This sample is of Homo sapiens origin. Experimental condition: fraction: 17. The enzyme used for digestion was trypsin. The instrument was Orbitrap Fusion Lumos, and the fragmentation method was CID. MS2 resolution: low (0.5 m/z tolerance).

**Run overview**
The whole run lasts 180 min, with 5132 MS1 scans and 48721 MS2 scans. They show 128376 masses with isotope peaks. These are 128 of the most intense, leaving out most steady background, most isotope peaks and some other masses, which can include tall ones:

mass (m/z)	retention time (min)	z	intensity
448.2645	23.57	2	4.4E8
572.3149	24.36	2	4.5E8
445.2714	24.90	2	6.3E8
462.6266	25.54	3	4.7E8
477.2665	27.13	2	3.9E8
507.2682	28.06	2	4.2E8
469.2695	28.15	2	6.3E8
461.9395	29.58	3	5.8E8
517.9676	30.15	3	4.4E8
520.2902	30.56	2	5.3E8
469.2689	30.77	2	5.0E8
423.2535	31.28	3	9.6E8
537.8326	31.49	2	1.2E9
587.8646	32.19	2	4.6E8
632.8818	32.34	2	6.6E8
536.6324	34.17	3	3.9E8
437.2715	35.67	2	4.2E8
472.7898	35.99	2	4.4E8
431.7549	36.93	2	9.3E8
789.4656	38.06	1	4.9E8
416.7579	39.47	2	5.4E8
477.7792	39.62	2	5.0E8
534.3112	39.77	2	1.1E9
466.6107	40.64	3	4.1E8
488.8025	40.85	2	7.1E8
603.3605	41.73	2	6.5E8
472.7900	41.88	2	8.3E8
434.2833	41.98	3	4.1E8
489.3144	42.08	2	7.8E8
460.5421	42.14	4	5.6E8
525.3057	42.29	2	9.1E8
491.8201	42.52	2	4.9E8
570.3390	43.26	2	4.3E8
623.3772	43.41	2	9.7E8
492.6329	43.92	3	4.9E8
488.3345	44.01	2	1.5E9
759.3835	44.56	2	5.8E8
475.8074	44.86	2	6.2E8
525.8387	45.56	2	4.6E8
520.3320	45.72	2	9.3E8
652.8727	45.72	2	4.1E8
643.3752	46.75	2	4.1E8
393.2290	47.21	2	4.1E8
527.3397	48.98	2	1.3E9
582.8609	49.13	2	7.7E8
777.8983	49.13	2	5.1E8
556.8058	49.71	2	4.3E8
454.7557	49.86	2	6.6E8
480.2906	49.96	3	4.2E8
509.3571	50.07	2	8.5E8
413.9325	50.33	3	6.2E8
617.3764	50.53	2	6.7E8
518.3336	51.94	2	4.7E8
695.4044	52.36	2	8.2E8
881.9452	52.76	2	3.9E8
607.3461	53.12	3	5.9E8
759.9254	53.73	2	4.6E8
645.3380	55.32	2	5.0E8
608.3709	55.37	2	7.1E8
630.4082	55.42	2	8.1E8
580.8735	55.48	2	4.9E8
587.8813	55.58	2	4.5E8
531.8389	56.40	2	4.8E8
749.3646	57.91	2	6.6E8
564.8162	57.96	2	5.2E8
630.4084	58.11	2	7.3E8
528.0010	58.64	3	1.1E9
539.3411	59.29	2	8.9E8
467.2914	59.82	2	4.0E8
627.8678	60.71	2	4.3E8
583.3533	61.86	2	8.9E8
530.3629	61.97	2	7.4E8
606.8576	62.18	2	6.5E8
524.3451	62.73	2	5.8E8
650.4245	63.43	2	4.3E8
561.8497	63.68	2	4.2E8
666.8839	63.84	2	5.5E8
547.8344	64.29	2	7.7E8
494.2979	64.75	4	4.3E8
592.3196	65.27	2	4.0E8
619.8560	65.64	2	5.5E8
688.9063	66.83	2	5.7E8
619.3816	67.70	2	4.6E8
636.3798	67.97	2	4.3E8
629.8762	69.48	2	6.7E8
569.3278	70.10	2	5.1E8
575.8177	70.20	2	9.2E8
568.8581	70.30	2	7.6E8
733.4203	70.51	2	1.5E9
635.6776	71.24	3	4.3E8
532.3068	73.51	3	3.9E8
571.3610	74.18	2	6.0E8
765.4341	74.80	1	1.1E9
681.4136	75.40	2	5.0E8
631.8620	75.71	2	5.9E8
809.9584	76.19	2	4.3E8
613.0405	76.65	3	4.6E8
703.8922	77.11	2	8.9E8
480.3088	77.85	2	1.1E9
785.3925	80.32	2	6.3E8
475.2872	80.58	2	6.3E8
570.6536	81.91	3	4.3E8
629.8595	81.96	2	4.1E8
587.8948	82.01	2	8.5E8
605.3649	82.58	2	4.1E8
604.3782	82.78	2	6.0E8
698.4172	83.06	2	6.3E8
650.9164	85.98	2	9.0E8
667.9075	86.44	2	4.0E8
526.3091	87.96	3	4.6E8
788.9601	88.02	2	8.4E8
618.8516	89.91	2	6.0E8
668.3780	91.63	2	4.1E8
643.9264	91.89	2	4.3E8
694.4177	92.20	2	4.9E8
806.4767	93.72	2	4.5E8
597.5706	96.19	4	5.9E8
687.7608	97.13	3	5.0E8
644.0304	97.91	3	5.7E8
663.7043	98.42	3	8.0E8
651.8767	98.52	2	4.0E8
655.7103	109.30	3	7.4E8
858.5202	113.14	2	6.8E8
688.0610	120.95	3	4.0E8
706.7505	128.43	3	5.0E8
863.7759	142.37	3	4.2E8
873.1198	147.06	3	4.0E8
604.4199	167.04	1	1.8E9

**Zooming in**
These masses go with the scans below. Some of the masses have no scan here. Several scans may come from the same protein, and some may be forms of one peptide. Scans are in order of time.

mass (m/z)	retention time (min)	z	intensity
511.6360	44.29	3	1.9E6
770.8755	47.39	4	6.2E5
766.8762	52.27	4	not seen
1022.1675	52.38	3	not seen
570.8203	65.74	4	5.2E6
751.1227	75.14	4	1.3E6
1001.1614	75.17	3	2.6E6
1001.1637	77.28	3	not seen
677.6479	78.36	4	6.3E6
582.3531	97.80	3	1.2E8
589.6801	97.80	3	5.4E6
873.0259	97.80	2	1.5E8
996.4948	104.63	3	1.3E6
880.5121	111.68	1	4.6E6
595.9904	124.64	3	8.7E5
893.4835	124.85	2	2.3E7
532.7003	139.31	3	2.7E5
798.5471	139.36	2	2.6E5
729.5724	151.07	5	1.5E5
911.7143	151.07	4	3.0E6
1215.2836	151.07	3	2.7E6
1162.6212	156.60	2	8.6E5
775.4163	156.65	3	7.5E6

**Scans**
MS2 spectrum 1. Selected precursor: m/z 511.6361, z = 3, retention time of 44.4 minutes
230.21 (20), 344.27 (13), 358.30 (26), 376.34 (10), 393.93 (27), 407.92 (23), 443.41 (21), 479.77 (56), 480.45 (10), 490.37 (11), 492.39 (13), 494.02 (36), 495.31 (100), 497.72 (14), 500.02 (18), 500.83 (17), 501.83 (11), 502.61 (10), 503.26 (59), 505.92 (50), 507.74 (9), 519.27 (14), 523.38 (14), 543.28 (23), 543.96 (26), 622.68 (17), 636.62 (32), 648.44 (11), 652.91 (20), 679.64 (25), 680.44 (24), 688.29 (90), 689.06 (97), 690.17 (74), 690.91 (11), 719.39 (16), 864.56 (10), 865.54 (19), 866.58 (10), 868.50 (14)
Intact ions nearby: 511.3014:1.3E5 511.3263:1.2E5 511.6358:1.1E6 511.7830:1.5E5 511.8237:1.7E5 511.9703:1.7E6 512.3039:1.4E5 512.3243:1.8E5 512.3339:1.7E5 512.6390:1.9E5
Fragment matches: y4 at 519.27; y5 at 648.44; y6 at 719.39; b2^2 at 358.30; b3^2 at 407.92; b4^2 at 443.41; b5^2 at 507.74; b6^2 at 543.28; b7^2 at 636.62; precursor-18^3 at 505.92
Proposed peptide: (tmt)-K(tmt)QVAEAWSR
ID confidence: near certain

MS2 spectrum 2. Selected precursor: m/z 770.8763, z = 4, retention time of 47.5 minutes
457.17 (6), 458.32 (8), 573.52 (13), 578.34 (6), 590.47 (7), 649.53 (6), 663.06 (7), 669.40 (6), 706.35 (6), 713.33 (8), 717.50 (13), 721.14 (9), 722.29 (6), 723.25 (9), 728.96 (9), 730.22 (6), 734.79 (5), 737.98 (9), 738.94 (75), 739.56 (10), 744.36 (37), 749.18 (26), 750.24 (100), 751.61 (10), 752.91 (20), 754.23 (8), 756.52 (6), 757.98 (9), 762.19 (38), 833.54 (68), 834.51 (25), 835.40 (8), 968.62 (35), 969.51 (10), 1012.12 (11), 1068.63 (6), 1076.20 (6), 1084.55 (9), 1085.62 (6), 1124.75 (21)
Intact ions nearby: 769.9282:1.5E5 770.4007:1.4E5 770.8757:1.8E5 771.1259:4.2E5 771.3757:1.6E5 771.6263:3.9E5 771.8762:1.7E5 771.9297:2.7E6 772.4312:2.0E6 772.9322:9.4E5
Fragment matches: y4 at 578.34; y5 at 706.35; y13^2 at 749.18; y18^2 at 968.62; y19^2 at 1012.12; y20^2 at 1076.20; y21^2 at 1124.75; b4 at 649.53; b6 at 833.54; b9^2 at 573.52; b5-18 at 744.36
Proposed peptide: (tmt)-QPPPLAPQSPQGGVM(ox)GGSNSNQQQQM(ox)R
ID confidence: very likely

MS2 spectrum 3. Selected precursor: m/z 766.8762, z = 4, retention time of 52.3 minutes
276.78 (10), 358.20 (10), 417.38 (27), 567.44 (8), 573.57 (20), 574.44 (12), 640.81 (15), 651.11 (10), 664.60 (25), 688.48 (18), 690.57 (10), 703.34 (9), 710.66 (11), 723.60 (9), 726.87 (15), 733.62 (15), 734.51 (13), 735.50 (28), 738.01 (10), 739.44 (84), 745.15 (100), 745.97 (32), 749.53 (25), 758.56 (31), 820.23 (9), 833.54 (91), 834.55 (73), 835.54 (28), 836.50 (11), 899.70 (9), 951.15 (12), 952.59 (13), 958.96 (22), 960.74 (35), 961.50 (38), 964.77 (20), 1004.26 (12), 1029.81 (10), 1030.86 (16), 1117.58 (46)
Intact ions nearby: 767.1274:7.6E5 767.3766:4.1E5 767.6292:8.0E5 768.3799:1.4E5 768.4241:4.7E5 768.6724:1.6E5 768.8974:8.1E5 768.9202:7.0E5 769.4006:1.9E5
Relative to scan 2, this peptide measures about 16.00 Da lighter. Shared peaks include that scan's b6 and b9^2. Shifted by that mass, divided by the ion's charge: scan 2's y5 to 690.57, y18^2 to 960.74, y19^2 to 1004.26.
Fragment matches: y5 at 690.57; y9^2 at 567.44; y18^2 at 960.74; y19^2 at 1004.26; b1 at 358.20; b6 at 833.54; b9^2 at 573.57
Proposed peptide: (tmt)-QPPPLAPQSPQGGVM(ox)GGSNSNQQQQMR
ID confidence: toss-up
Also possible: (tmt)-QPPPLAPQSPQGGVMGGSNSNQQQQM(ox)R [long shot]
Localization is not certain.

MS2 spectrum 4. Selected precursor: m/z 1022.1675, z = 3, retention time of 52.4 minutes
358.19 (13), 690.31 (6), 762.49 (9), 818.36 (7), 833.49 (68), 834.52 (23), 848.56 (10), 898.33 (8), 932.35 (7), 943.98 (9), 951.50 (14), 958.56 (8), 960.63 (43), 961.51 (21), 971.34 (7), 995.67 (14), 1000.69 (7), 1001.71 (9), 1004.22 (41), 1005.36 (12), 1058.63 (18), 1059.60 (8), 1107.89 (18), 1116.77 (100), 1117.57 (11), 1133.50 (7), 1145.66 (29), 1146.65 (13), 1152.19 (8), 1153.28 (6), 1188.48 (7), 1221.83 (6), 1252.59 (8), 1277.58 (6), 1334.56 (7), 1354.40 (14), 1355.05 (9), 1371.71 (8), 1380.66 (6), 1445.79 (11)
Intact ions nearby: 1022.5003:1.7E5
Relative to scan 2, this peptide measures about 16.00 Da lighter. Recurring here: that scan's b6. Moved by the same mass, divided by the ion's charge: scan 2's y5 to 690.31, y18^2 to 960.63, y19^2 to 1004.22, y21^2 to 1116.77.
Fragment matches: y5 at 690.31; y6 at 818.36; y7 at 932.35; y9 at 1133.50; y11 at 1277.58; y12 at 1334.56; y18^2 at 960.63; y19^2 at 1004.22; y21^2 at 1116.77; y22^2 at 1152.19; y26^2 at 1354.40; b1 at 358.19; b5 at 762.49; b6 at 833.49; b8 at 1058.63; b9 at 1145.66; b23^2 at 1252.59; b25^2 at 1380.66; b26^2 at 1445.79; y18-18^2 at 951.50; b6+i at 834.52; b8+i at 1059.60; b9+i at 1146.65
Proposed peptide: (tmt)-QPPPLAPQSPQGGVM(ox)GGSNSNQQQQMR
ID confidence: very likely

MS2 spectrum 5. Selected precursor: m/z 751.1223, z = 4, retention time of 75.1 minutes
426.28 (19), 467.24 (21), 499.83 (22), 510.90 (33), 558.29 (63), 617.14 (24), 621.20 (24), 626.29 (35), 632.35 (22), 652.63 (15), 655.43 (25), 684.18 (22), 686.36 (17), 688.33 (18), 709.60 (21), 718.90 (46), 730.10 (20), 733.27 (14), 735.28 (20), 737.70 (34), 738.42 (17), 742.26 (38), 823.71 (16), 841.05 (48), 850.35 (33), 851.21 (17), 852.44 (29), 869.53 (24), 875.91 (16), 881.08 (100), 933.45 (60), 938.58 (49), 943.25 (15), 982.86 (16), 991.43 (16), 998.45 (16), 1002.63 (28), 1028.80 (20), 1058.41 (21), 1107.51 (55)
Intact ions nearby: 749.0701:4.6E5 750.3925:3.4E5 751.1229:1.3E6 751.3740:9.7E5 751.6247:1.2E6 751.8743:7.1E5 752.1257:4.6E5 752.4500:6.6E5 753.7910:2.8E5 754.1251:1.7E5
Fragment matches: y5 at 632.35; y8 at 933.45; y8^2 at 467.24; y9^2 at 510.90; y10 at 1107.51; y13^2 at 709.60; y17^2 at 881.08; y18^2 at 938.58; y19^2 at 1002.63; b3 at 558.29; b4 at 655.43; b6 at 869.53; b7 at 998.45; b14^2 at 850.35; b17^2 at 991.43; b5-18 at 738.42; b14-18^2 at 841.05; y16^2 or b6-17 at 852.44
Proposed peptide: (tmt)-SQLPTLEQDGGTQNPVSSPGM(ox)SQELR
ID confidence: near certain

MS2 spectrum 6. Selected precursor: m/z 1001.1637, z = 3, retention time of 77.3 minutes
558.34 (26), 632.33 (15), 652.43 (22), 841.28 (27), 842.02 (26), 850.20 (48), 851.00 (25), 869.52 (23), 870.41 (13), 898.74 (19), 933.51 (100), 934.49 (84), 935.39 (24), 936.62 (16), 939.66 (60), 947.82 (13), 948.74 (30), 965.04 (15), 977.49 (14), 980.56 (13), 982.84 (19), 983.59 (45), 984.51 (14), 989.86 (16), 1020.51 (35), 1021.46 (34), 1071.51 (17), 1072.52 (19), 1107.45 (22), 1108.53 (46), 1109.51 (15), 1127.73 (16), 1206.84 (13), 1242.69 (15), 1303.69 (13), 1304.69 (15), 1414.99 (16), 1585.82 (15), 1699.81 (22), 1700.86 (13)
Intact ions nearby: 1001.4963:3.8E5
The same neutral mass as scan 5, at another charge, but 2 min later. The peaks in common include that scan's b3, b6, b14^2, y5, y8 and y10.
Fragment matches: y5 at 632.33; y8 at 933.51; y9 at 1020.51; y10 at 1107.45; y12 at 1303.69; y12^2 at 652.43; b3 at 558.34; b6 at 869.52; b14^2 at 850.20; b15^2 at 898.74; b16^2 at 947.82; b7-18 at 980.56; b8-18 at 1108.53; b6+i at 870.41; b8-18+i at 1109.51
Proposed peptide: (tmt)-SQLPTLEQDGGTQNPVSSPGM(ox)SQELR
ID confidence: very likely

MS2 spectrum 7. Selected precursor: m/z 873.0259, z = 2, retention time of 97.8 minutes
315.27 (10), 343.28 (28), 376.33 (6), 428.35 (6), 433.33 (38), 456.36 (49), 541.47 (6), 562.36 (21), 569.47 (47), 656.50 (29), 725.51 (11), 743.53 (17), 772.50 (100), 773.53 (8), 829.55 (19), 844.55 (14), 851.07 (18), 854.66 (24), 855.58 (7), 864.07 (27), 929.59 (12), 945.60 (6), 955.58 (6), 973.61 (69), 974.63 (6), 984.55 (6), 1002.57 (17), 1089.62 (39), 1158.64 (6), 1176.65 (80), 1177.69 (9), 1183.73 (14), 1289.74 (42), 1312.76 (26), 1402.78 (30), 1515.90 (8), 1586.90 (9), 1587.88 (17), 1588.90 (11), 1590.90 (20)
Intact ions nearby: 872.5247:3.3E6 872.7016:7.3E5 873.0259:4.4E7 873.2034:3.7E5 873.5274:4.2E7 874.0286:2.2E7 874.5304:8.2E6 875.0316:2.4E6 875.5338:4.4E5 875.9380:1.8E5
Fragment matches: y1 at 376.33; y2 at 433.33; y3 at 562.36; y5 at 772.50; y7 at 1002.57; y8 at 1089.62; y9 at 1176.65; y10 at 1289.74; y11 at 1402.78; b1 at 343.28; b2 at 456.36; b3 at 569.47; b4 at 656.50; b5 at 743.53; b7 at 973.61; b9 at 1183.73; b10 at 1312.76; y7-18 at 984.55; y9-18 at 1158.64; b5-18 at 725.51; b6-18 at 854.66; b7-18 at 955.58; a1 at 315.27; a2 at 428.35; a3 at 541.47; a6 at 844.55; a7 at 945.60; precursor-18^2 at 864.07; y5+i at 773.53; b7+i at 974.63; y9+i at 1177.69
Proposed peptide: (tmt)-LLLSSETPIEGK(tmt)
ID confidence: near certain

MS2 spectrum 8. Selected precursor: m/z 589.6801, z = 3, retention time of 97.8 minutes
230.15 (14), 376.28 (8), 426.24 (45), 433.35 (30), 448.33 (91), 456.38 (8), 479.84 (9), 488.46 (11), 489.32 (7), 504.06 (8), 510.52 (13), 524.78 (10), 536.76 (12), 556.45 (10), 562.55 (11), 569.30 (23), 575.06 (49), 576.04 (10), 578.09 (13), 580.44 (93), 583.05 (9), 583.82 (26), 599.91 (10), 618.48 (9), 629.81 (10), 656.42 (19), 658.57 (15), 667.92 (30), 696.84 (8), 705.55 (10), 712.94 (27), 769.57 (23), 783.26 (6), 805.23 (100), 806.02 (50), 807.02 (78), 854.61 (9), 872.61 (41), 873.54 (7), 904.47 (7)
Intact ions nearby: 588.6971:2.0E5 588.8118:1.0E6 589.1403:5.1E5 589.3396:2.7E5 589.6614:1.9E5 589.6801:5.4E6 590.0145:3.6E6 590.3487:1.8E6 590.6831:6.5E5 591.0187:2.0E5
Relative to scan 7, the neutral mass is about 21.98 Da heavier. Shared peaks include scan 7's b2, b3, y1, y2 and y3.
Fragment matches: y1 at 376.28; y2 at 433.35; y3 at 562.55; y8^2 at 556.45; y9^2 at 599.91; y11^2 at 712.94; b2 at 456.38; b3 at 569.30; b10^2 at 667.92; b11^2 at 696.84; y7-18^2 at 504.06; b4 or y10^2 at 656.42; precursor-18^3 at 583.82
Proposed peptide: (tmt)-LLLSSETPIEGK(tmt) and a sodium ion in place of a proton (+21.982 Da), position not fixed by the fragments
ID confidence: very likely

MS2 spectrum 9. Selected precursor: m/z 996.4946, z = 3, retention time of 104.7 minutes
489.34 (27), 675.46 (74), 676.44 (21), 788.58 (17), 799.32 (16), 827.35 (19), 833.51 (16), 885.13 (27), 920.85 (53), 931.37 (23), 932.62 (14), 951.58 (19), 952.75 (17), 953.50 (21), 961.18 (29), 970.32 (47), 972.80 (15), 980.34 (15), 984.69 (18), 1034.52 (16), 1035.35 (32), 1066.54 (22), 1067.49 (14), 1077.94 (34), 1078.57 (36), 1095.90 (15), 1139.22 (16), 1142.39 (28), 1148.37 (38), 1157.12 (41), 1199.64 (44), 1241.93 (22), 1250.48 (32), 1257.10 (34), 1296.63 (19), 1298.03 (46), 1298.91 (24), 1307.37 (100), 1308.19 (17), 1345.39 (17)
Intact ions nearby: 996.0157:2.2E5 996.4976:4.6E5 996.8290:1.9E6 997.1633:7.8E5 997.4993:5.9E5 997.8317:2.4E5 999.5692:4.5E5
Fragment matches: y2 at 489.34; y3 at 675.46; y4 at 788.58; y5 at 951.58; y6 at 1066.54; y8 at 1296.63; y9^2 at 827.35; y10^2 at 885.13; y11^2 at 920.85; y12^2 at 970.32; y13^2 at 1034.52; y14^2 at 1078.57; y15^2 at 1142.39; y16^2 at 1199.64; y17^2 at 1257.10; y18^2 at 1307.37; b10 at 1148.37; b18^2 at 1157.12; b19^2 at 1250.48; y12-18^2 or b15^2 at 961.18; y3+i at 676.44; y6+i at 1067.49
Proposed peptide: C(cam)DVTDNQSEVADK(tmt)TEDYLWLK(tmt)
ID confidence: near certain

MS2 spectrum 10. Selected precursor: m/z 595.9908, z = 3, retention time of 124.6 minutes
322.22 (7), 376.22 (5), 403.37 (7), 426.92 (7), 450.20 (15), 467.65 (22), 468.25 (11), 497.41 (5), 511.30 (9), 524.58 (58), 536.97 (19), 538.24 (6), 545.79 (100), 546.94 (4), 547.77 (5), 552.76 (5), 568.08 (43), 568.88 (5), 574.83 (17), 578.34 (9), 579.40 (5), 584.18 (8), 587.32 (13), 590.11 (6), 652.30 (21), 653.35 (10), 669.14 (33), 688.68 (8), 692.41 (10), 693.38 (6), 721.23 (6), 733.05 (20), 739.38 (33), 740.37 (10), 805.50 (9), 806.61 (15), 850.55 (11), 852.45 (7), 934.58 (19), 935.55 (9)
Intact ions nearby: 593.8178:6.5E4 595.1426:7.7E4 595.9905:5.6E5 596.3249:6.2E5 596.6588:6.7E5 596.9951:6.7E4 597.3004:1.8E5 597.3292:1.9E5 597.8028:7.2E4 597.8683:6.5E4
Fragment matches: y2 at 322.22; y4 at 450.20; y6 at 652.30; y7 at 739.38; y8 at 852.45; y8^2 at 426.92; y10^2 at 547.77; b4 at 692.41; b5 at 805.50; b6 at 934.58; b7^2 at 524.58; b8^2 at 568.08; b10^2 at 669.14; b12^2 at 733.05; b13^2 at 806.61; y3-17 at 376.22; precursor-18^3 at 590.11; y6+i at 653.35; y7+i at 740.37; b6+i at 935.55
Proposed peptide: (tmt)-YSLVLELSDSGAFR
ID confidence: near certain

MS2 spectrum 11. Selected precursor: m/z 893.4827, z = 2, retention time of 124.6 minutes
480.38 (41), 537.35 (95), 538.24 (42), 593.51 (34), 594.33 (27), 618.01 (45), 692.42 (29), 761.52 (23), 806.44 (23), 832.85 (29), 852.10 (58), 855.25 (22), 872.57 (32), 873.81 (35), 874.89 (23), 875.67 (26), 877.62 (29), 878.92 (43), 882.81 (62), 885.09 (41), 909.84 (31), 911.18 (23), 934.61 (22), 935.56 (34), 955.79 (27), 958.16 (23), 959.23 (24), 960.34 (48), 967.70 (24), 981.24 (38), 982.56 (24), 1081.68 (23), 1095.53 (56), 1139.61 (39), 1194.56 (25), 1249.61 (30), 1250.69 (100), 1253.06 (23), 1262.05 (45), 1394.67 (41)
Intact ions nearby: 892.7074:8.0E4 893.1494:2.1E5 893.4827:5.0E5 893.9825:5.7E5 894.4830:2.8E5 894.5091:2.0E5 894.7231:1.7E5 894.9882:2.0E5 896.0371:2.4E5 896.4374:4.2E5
Fragment matches: y5 at 537.35; y9 at 981.24; b2 at 480.38; b3 at 593.51; b4 at 692.42; b6 at 934.61; b9 at 1249.61; y5+i at 538.24
Proposed peptide: (tmt)-YSLVLELSDSGAFR
ID confidence: very likely

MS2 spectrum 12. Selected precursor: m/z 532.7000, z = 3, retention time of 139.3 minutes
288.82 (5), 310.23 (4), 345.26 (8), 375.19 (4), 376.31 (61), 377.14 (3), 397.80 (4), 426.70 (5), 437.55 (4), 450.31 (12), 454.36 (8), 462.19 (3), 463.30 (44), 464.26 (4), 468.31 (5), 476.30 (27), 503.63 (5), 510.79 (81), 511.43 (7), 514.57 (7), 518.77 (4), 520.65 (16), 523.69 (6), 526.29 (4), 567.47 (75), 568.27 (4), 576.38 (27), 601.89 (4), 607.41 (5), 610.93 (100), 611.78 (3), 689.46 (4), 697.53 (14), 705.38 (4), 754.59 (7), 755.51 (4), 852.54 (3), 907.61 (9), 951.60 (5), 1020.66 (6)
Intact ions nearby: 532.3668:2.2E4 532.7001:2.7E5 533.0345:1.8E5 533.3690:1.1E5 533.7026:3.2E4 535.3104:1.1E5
Fragment matches: y1 at 376.31; y2 at 463.30; y3 at 576.38; y3^2 at 288.82; y4 at 689.46; y4^2 at 345.26; y6^2 at 450.31; b4 at 697.53; b5^2 at 397.80; b6 at 907.61; b7 at 1020.66; b7^2 at 510.79; b8^2 at 567.47; b9^2 at 610.93; b9-18^2 at 601.89; y1+i at 377.14; y2+i at 464.26
Proposed peptide: (tmt)-QIILPLIISK(tmt)
ID confidence: near certain

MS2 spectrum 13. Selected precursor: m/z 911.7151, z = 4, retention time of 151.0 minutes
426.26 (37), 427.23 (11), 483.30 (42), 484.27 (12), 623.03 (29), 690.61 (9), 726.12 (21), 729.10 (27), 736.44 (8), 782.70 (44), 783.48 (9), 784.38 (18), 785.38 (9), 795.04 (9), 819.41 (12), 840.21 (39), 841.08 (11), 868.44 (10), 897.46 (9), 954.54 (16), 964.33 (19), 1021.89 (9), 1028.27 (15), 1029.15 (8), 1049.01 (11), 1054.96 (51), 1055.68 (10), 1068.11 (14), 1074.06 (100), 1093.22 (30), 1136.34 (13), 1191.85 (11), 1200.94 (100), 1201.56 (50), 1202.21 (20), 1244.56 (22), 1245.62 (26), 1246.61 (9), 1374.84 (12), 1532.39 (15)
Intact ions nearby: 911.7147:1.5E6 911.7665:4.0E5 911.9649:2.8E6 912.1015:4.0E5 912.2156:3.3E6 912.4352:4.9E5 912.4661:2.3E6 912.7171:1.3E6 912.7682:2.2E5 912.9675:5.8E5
Fragment matches: y4 at 426.26; y5 at 483.30; y8 at 784.38; y9 at 897.46; y12 at 1244.56; y12^2 at 623.03; b11^2 at 690.61; b12^2 at 726.12; b13^2 at 782.70; b14^2 at 840.21; b16^2 at 964.33; b17^2 at 1028.27; b19^2 at 1136.34; b20^2 at 1200.94; b20-18^2 at 1191.85; y4+i at 427.23; y5+i at 484.27; y8+i at 785.38
Proposed peptide: (tmt)-ILHTLLASGEDALDFTQESEPSYISDVGPPGR
ID confidence: very likely

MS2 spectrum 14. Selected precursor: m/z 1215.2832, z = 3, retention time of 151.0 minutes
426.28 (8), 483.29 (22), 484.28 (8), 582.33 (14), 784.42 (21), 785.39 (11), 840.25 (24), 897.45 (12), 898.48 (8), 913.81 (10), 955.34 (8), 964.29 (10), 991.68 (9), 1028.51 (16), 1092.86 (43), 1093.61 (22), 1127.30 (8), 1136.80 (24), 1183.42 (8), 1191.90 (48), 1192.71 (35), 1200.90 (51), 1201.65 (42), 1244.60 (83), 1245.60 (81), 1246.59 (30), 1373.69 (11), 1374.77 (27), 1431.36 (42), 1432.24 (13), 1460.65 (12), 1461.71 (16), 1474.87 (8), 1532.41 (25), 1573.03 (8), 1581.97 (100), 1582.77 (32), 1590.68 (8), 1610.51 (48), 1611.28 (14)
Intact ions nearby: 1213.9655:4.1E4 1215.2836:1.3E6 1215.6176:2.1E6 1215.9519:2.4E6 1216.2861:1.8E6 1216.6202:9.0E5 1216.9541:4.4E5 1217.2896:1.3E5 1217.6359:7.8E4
Same neutral mass as scan 13, at another charge and at about the same time. The peaks in common include that scan's b16^2, b17^2, b20^2, y4, y5, y8, y9 and y12.
Fragment matches: y4 at 426.28; y5 at 483.29; y6 at 582.33; y8 at 784.42; y9 at 897.45; y12 at 1244.60; y13 at 1373.69; y14 at 1460.65; b7 at 991.68; b14^2 at 840.25; b15^2 at 913.81; b16^2 at 964.29; b17^2 at 1028.51; b18^2 at 1092.86; b20^2 at 1200.90; b19-18^2 at 1127.30; b20-18^2 at 1191.90; y5+i at 484.28; y8+i at 785.39; y9+i at 898.48; y12+i at 1245.60
Proposed peptide: (tmt)-ILHTLLASGEDALDFTQESEPSYISDVGPPGR
ID confidence: very likely

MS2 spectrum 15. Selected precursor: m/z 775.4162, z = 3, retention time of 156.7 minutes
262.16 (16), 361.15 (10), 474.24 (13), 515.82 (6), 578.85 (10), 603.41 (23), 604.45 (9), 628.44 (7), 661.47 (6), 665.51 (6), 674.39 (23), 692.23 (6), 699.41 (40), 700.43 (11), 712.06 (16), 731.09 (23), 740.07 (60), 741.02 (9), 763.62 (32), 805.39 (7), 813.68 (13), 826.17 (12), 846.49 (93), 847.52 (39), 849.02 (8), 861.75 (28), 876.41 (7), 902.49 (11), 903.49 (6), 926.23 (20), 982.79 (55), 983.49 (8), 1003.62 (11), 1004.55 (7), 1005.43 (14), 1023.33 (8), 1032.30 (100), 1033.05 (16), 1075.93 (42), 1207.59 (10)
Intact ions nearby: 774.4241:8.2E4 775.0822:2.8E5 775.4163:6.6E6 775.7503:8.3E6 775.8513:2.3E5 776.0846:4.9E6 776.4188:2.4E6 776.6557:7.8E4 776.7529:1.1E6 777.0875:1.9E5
Fragment matches: y2 at 262.16; y3 at 361.15; y4 at 474.24; y5 at 603.41; y6 at 674.39; y8 at 902.49; y9 at 1003.62; y11 at 1207.59; y14^2 at 740.07; y15^2 at 813.68; y16^2 at 849.02; b4 at 628.44; b5 at 699.41; b6 at 846.49; b8^2 at 515.82; b11^2 at 661.47; b12^2 at 712.06; b14^2 at 826.17; b15^2 at 861.75; b16^2 at 926.23; b17^2 at 982.79; b18^2 at 1032.30; b19^2 at 1075.93; y14-18^2 at 731.09; b10-18^2 at 578.85; b18-18^2 at 1023.33; b5+i at 700.43; b6+i at 847.52; y8+i at 903.49; y9+i at 1004.55
Proposed peptide: (tmt)-ADVLAFPSSGFTDLAEIVSR
ID confidence: near certain

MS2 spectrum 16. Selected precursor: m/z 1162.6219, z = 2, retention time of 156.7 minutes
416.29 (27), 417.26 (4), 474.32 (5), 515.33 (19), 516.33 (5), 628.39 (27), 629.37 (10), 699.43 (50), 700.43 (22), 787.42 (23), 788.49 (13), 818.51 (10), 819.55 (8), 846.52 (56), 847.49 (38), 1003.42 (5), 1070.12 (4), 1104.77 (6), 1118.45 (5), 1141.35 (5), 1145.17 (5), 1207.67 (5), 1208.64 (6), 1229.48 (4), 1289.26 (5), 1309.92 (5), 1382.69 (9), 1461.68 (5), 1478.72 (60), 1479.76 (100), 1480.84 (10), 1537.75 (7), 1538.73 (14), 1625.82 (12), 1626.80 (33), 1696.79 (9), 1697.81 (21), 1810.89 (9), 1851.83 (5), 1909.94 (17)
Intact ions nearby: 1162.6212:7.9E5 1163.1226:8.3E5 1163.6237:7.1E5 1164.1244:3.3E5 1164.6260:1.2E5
Same neutral mass as scan 15, at another charge and at about the same time. The peaks in common include that scan's b4, b5, b6, y4 and y11.
Fragment matches: y4 at 474.32; y7 at 787.42; y11 at 1207.67; y14 at 1478.72; y15 at 1625.82; y16 at 1696.79; b2 at 416.29; b3 at 515.33; b4 at 628.39; b5 at 699.43; b6 at 846.52; b13 at 1537.75; y14-17 at 1461.68; a6 at 818.51; b2+i at 417.26; b3+i at 516.33; b4+i at 629.37; b5+i at 700.43; y7+i at 788.49; b6+i at 847.49
Proposed peptide: (tmt)-ADVLAFPSSGFTDLAEIVSR
ID confidence: very likely

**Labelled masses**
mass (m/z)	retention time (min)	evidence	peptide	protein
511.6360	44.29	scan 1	(tmt)-K(tmt)QVAEAWSR	OGFOD1
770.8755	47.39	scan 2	(tmt)-QPPPLAPQSPQGGVM(ox)GGSNSNQQQQM(ox)R	YAP1
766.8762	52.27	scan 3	(tmt)-QPPPLAPQSPQGGVM(ox)GGSNSNQQQQMR (uncertain)	YAP1, if the peptide is right
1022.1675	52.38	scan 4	(tmt)-QPPPLAPQSPQGGVM(ox)GGSNSNQQQQMR	YAP1
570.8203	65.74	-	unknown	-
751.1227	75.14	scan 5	(tmt)-SQLPTLEQDGGTQNPVSSPGM(ox)SQELR	YAP1
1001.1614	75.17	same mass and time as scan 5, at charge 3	(tmt)-SQLPTLEQDGGTQNPVSSPGM(ox)SQELR	YAP1
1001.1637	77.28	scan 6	(tmt)-SQLPTLEQDGGTQNPVSSPGM(ox)SQELR	YAP1
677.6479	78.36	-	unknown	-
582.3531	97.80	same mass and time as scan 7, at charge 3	(tmt)-LLLSSETPIEGK(tmt)	APMAP
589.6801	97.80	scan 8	(tmt)-LLLSSETPIEGK(tmt) with a sodium ion in place of a proton (+21.982 Da) (unlocalised)	APMAP
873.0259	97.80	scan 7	(tmt)-LLLSSETPIEGK(tmt)	APMAP
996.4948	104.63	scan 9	C(cam)DVTDNQSEVADK(tmt)TEDYLWLK(tmt)	NUP93
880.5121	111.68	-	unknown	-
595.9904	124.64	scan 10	(tmt)-YSLVLELSDSGAFR	APMAP
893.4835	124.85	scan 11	(tmt)-YSLVLELSDSGAFR	APMAP
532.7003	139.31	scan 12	(tmt)-QIILPLIISK(tmt)	SLC33A1
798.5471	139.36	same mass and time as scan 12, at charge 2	(tmt)-QIILPLIISK(tmt)	SLC33A1
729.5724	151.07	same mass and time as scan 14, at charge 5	(tmt)-ILHTLLASGEDALDFTQESEPSYISDVGPPGR	NUP93
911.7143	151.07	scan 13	(tmt)-ILHTLLASGEDALDFTQESEPSYISDVGPPGR	NUP93
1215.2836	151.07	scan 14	(tmt)-ILHTLLASGEDALDFTQESEPSYISDVGPPGR	NUP93
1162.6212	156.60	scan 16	(tmt)-ADVLAFPSSGFTDLAEIVSR	PNPLA6
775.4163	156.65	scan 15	(tmt)-ADVLAFPSSGFTDLAEIVSR	PNPLA6

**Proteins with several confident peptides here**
- Scans 2, 4, 5 and 6: 2 peptides of Transcriptional coactivator YAP1 (YAP1, P46937). These scans cover residues 281-307 and 350-375 of its 504 residues. Scan 3 may belong here too.
- Scans 7, 8, 10 and 11: 2 peptides of Adipocyte plasma membrane-associated protein (APMAP, Q9HDC9). These scans cover residues 184-195 and 361-374 of its 416 residues.
- Scans 9, 13 and 14: 2 peptides of Nuclear pore complex protein Nup93 (NUP93, Q8N1F7). These scans cover residues 144-175 and 397-417 of its 819 residues.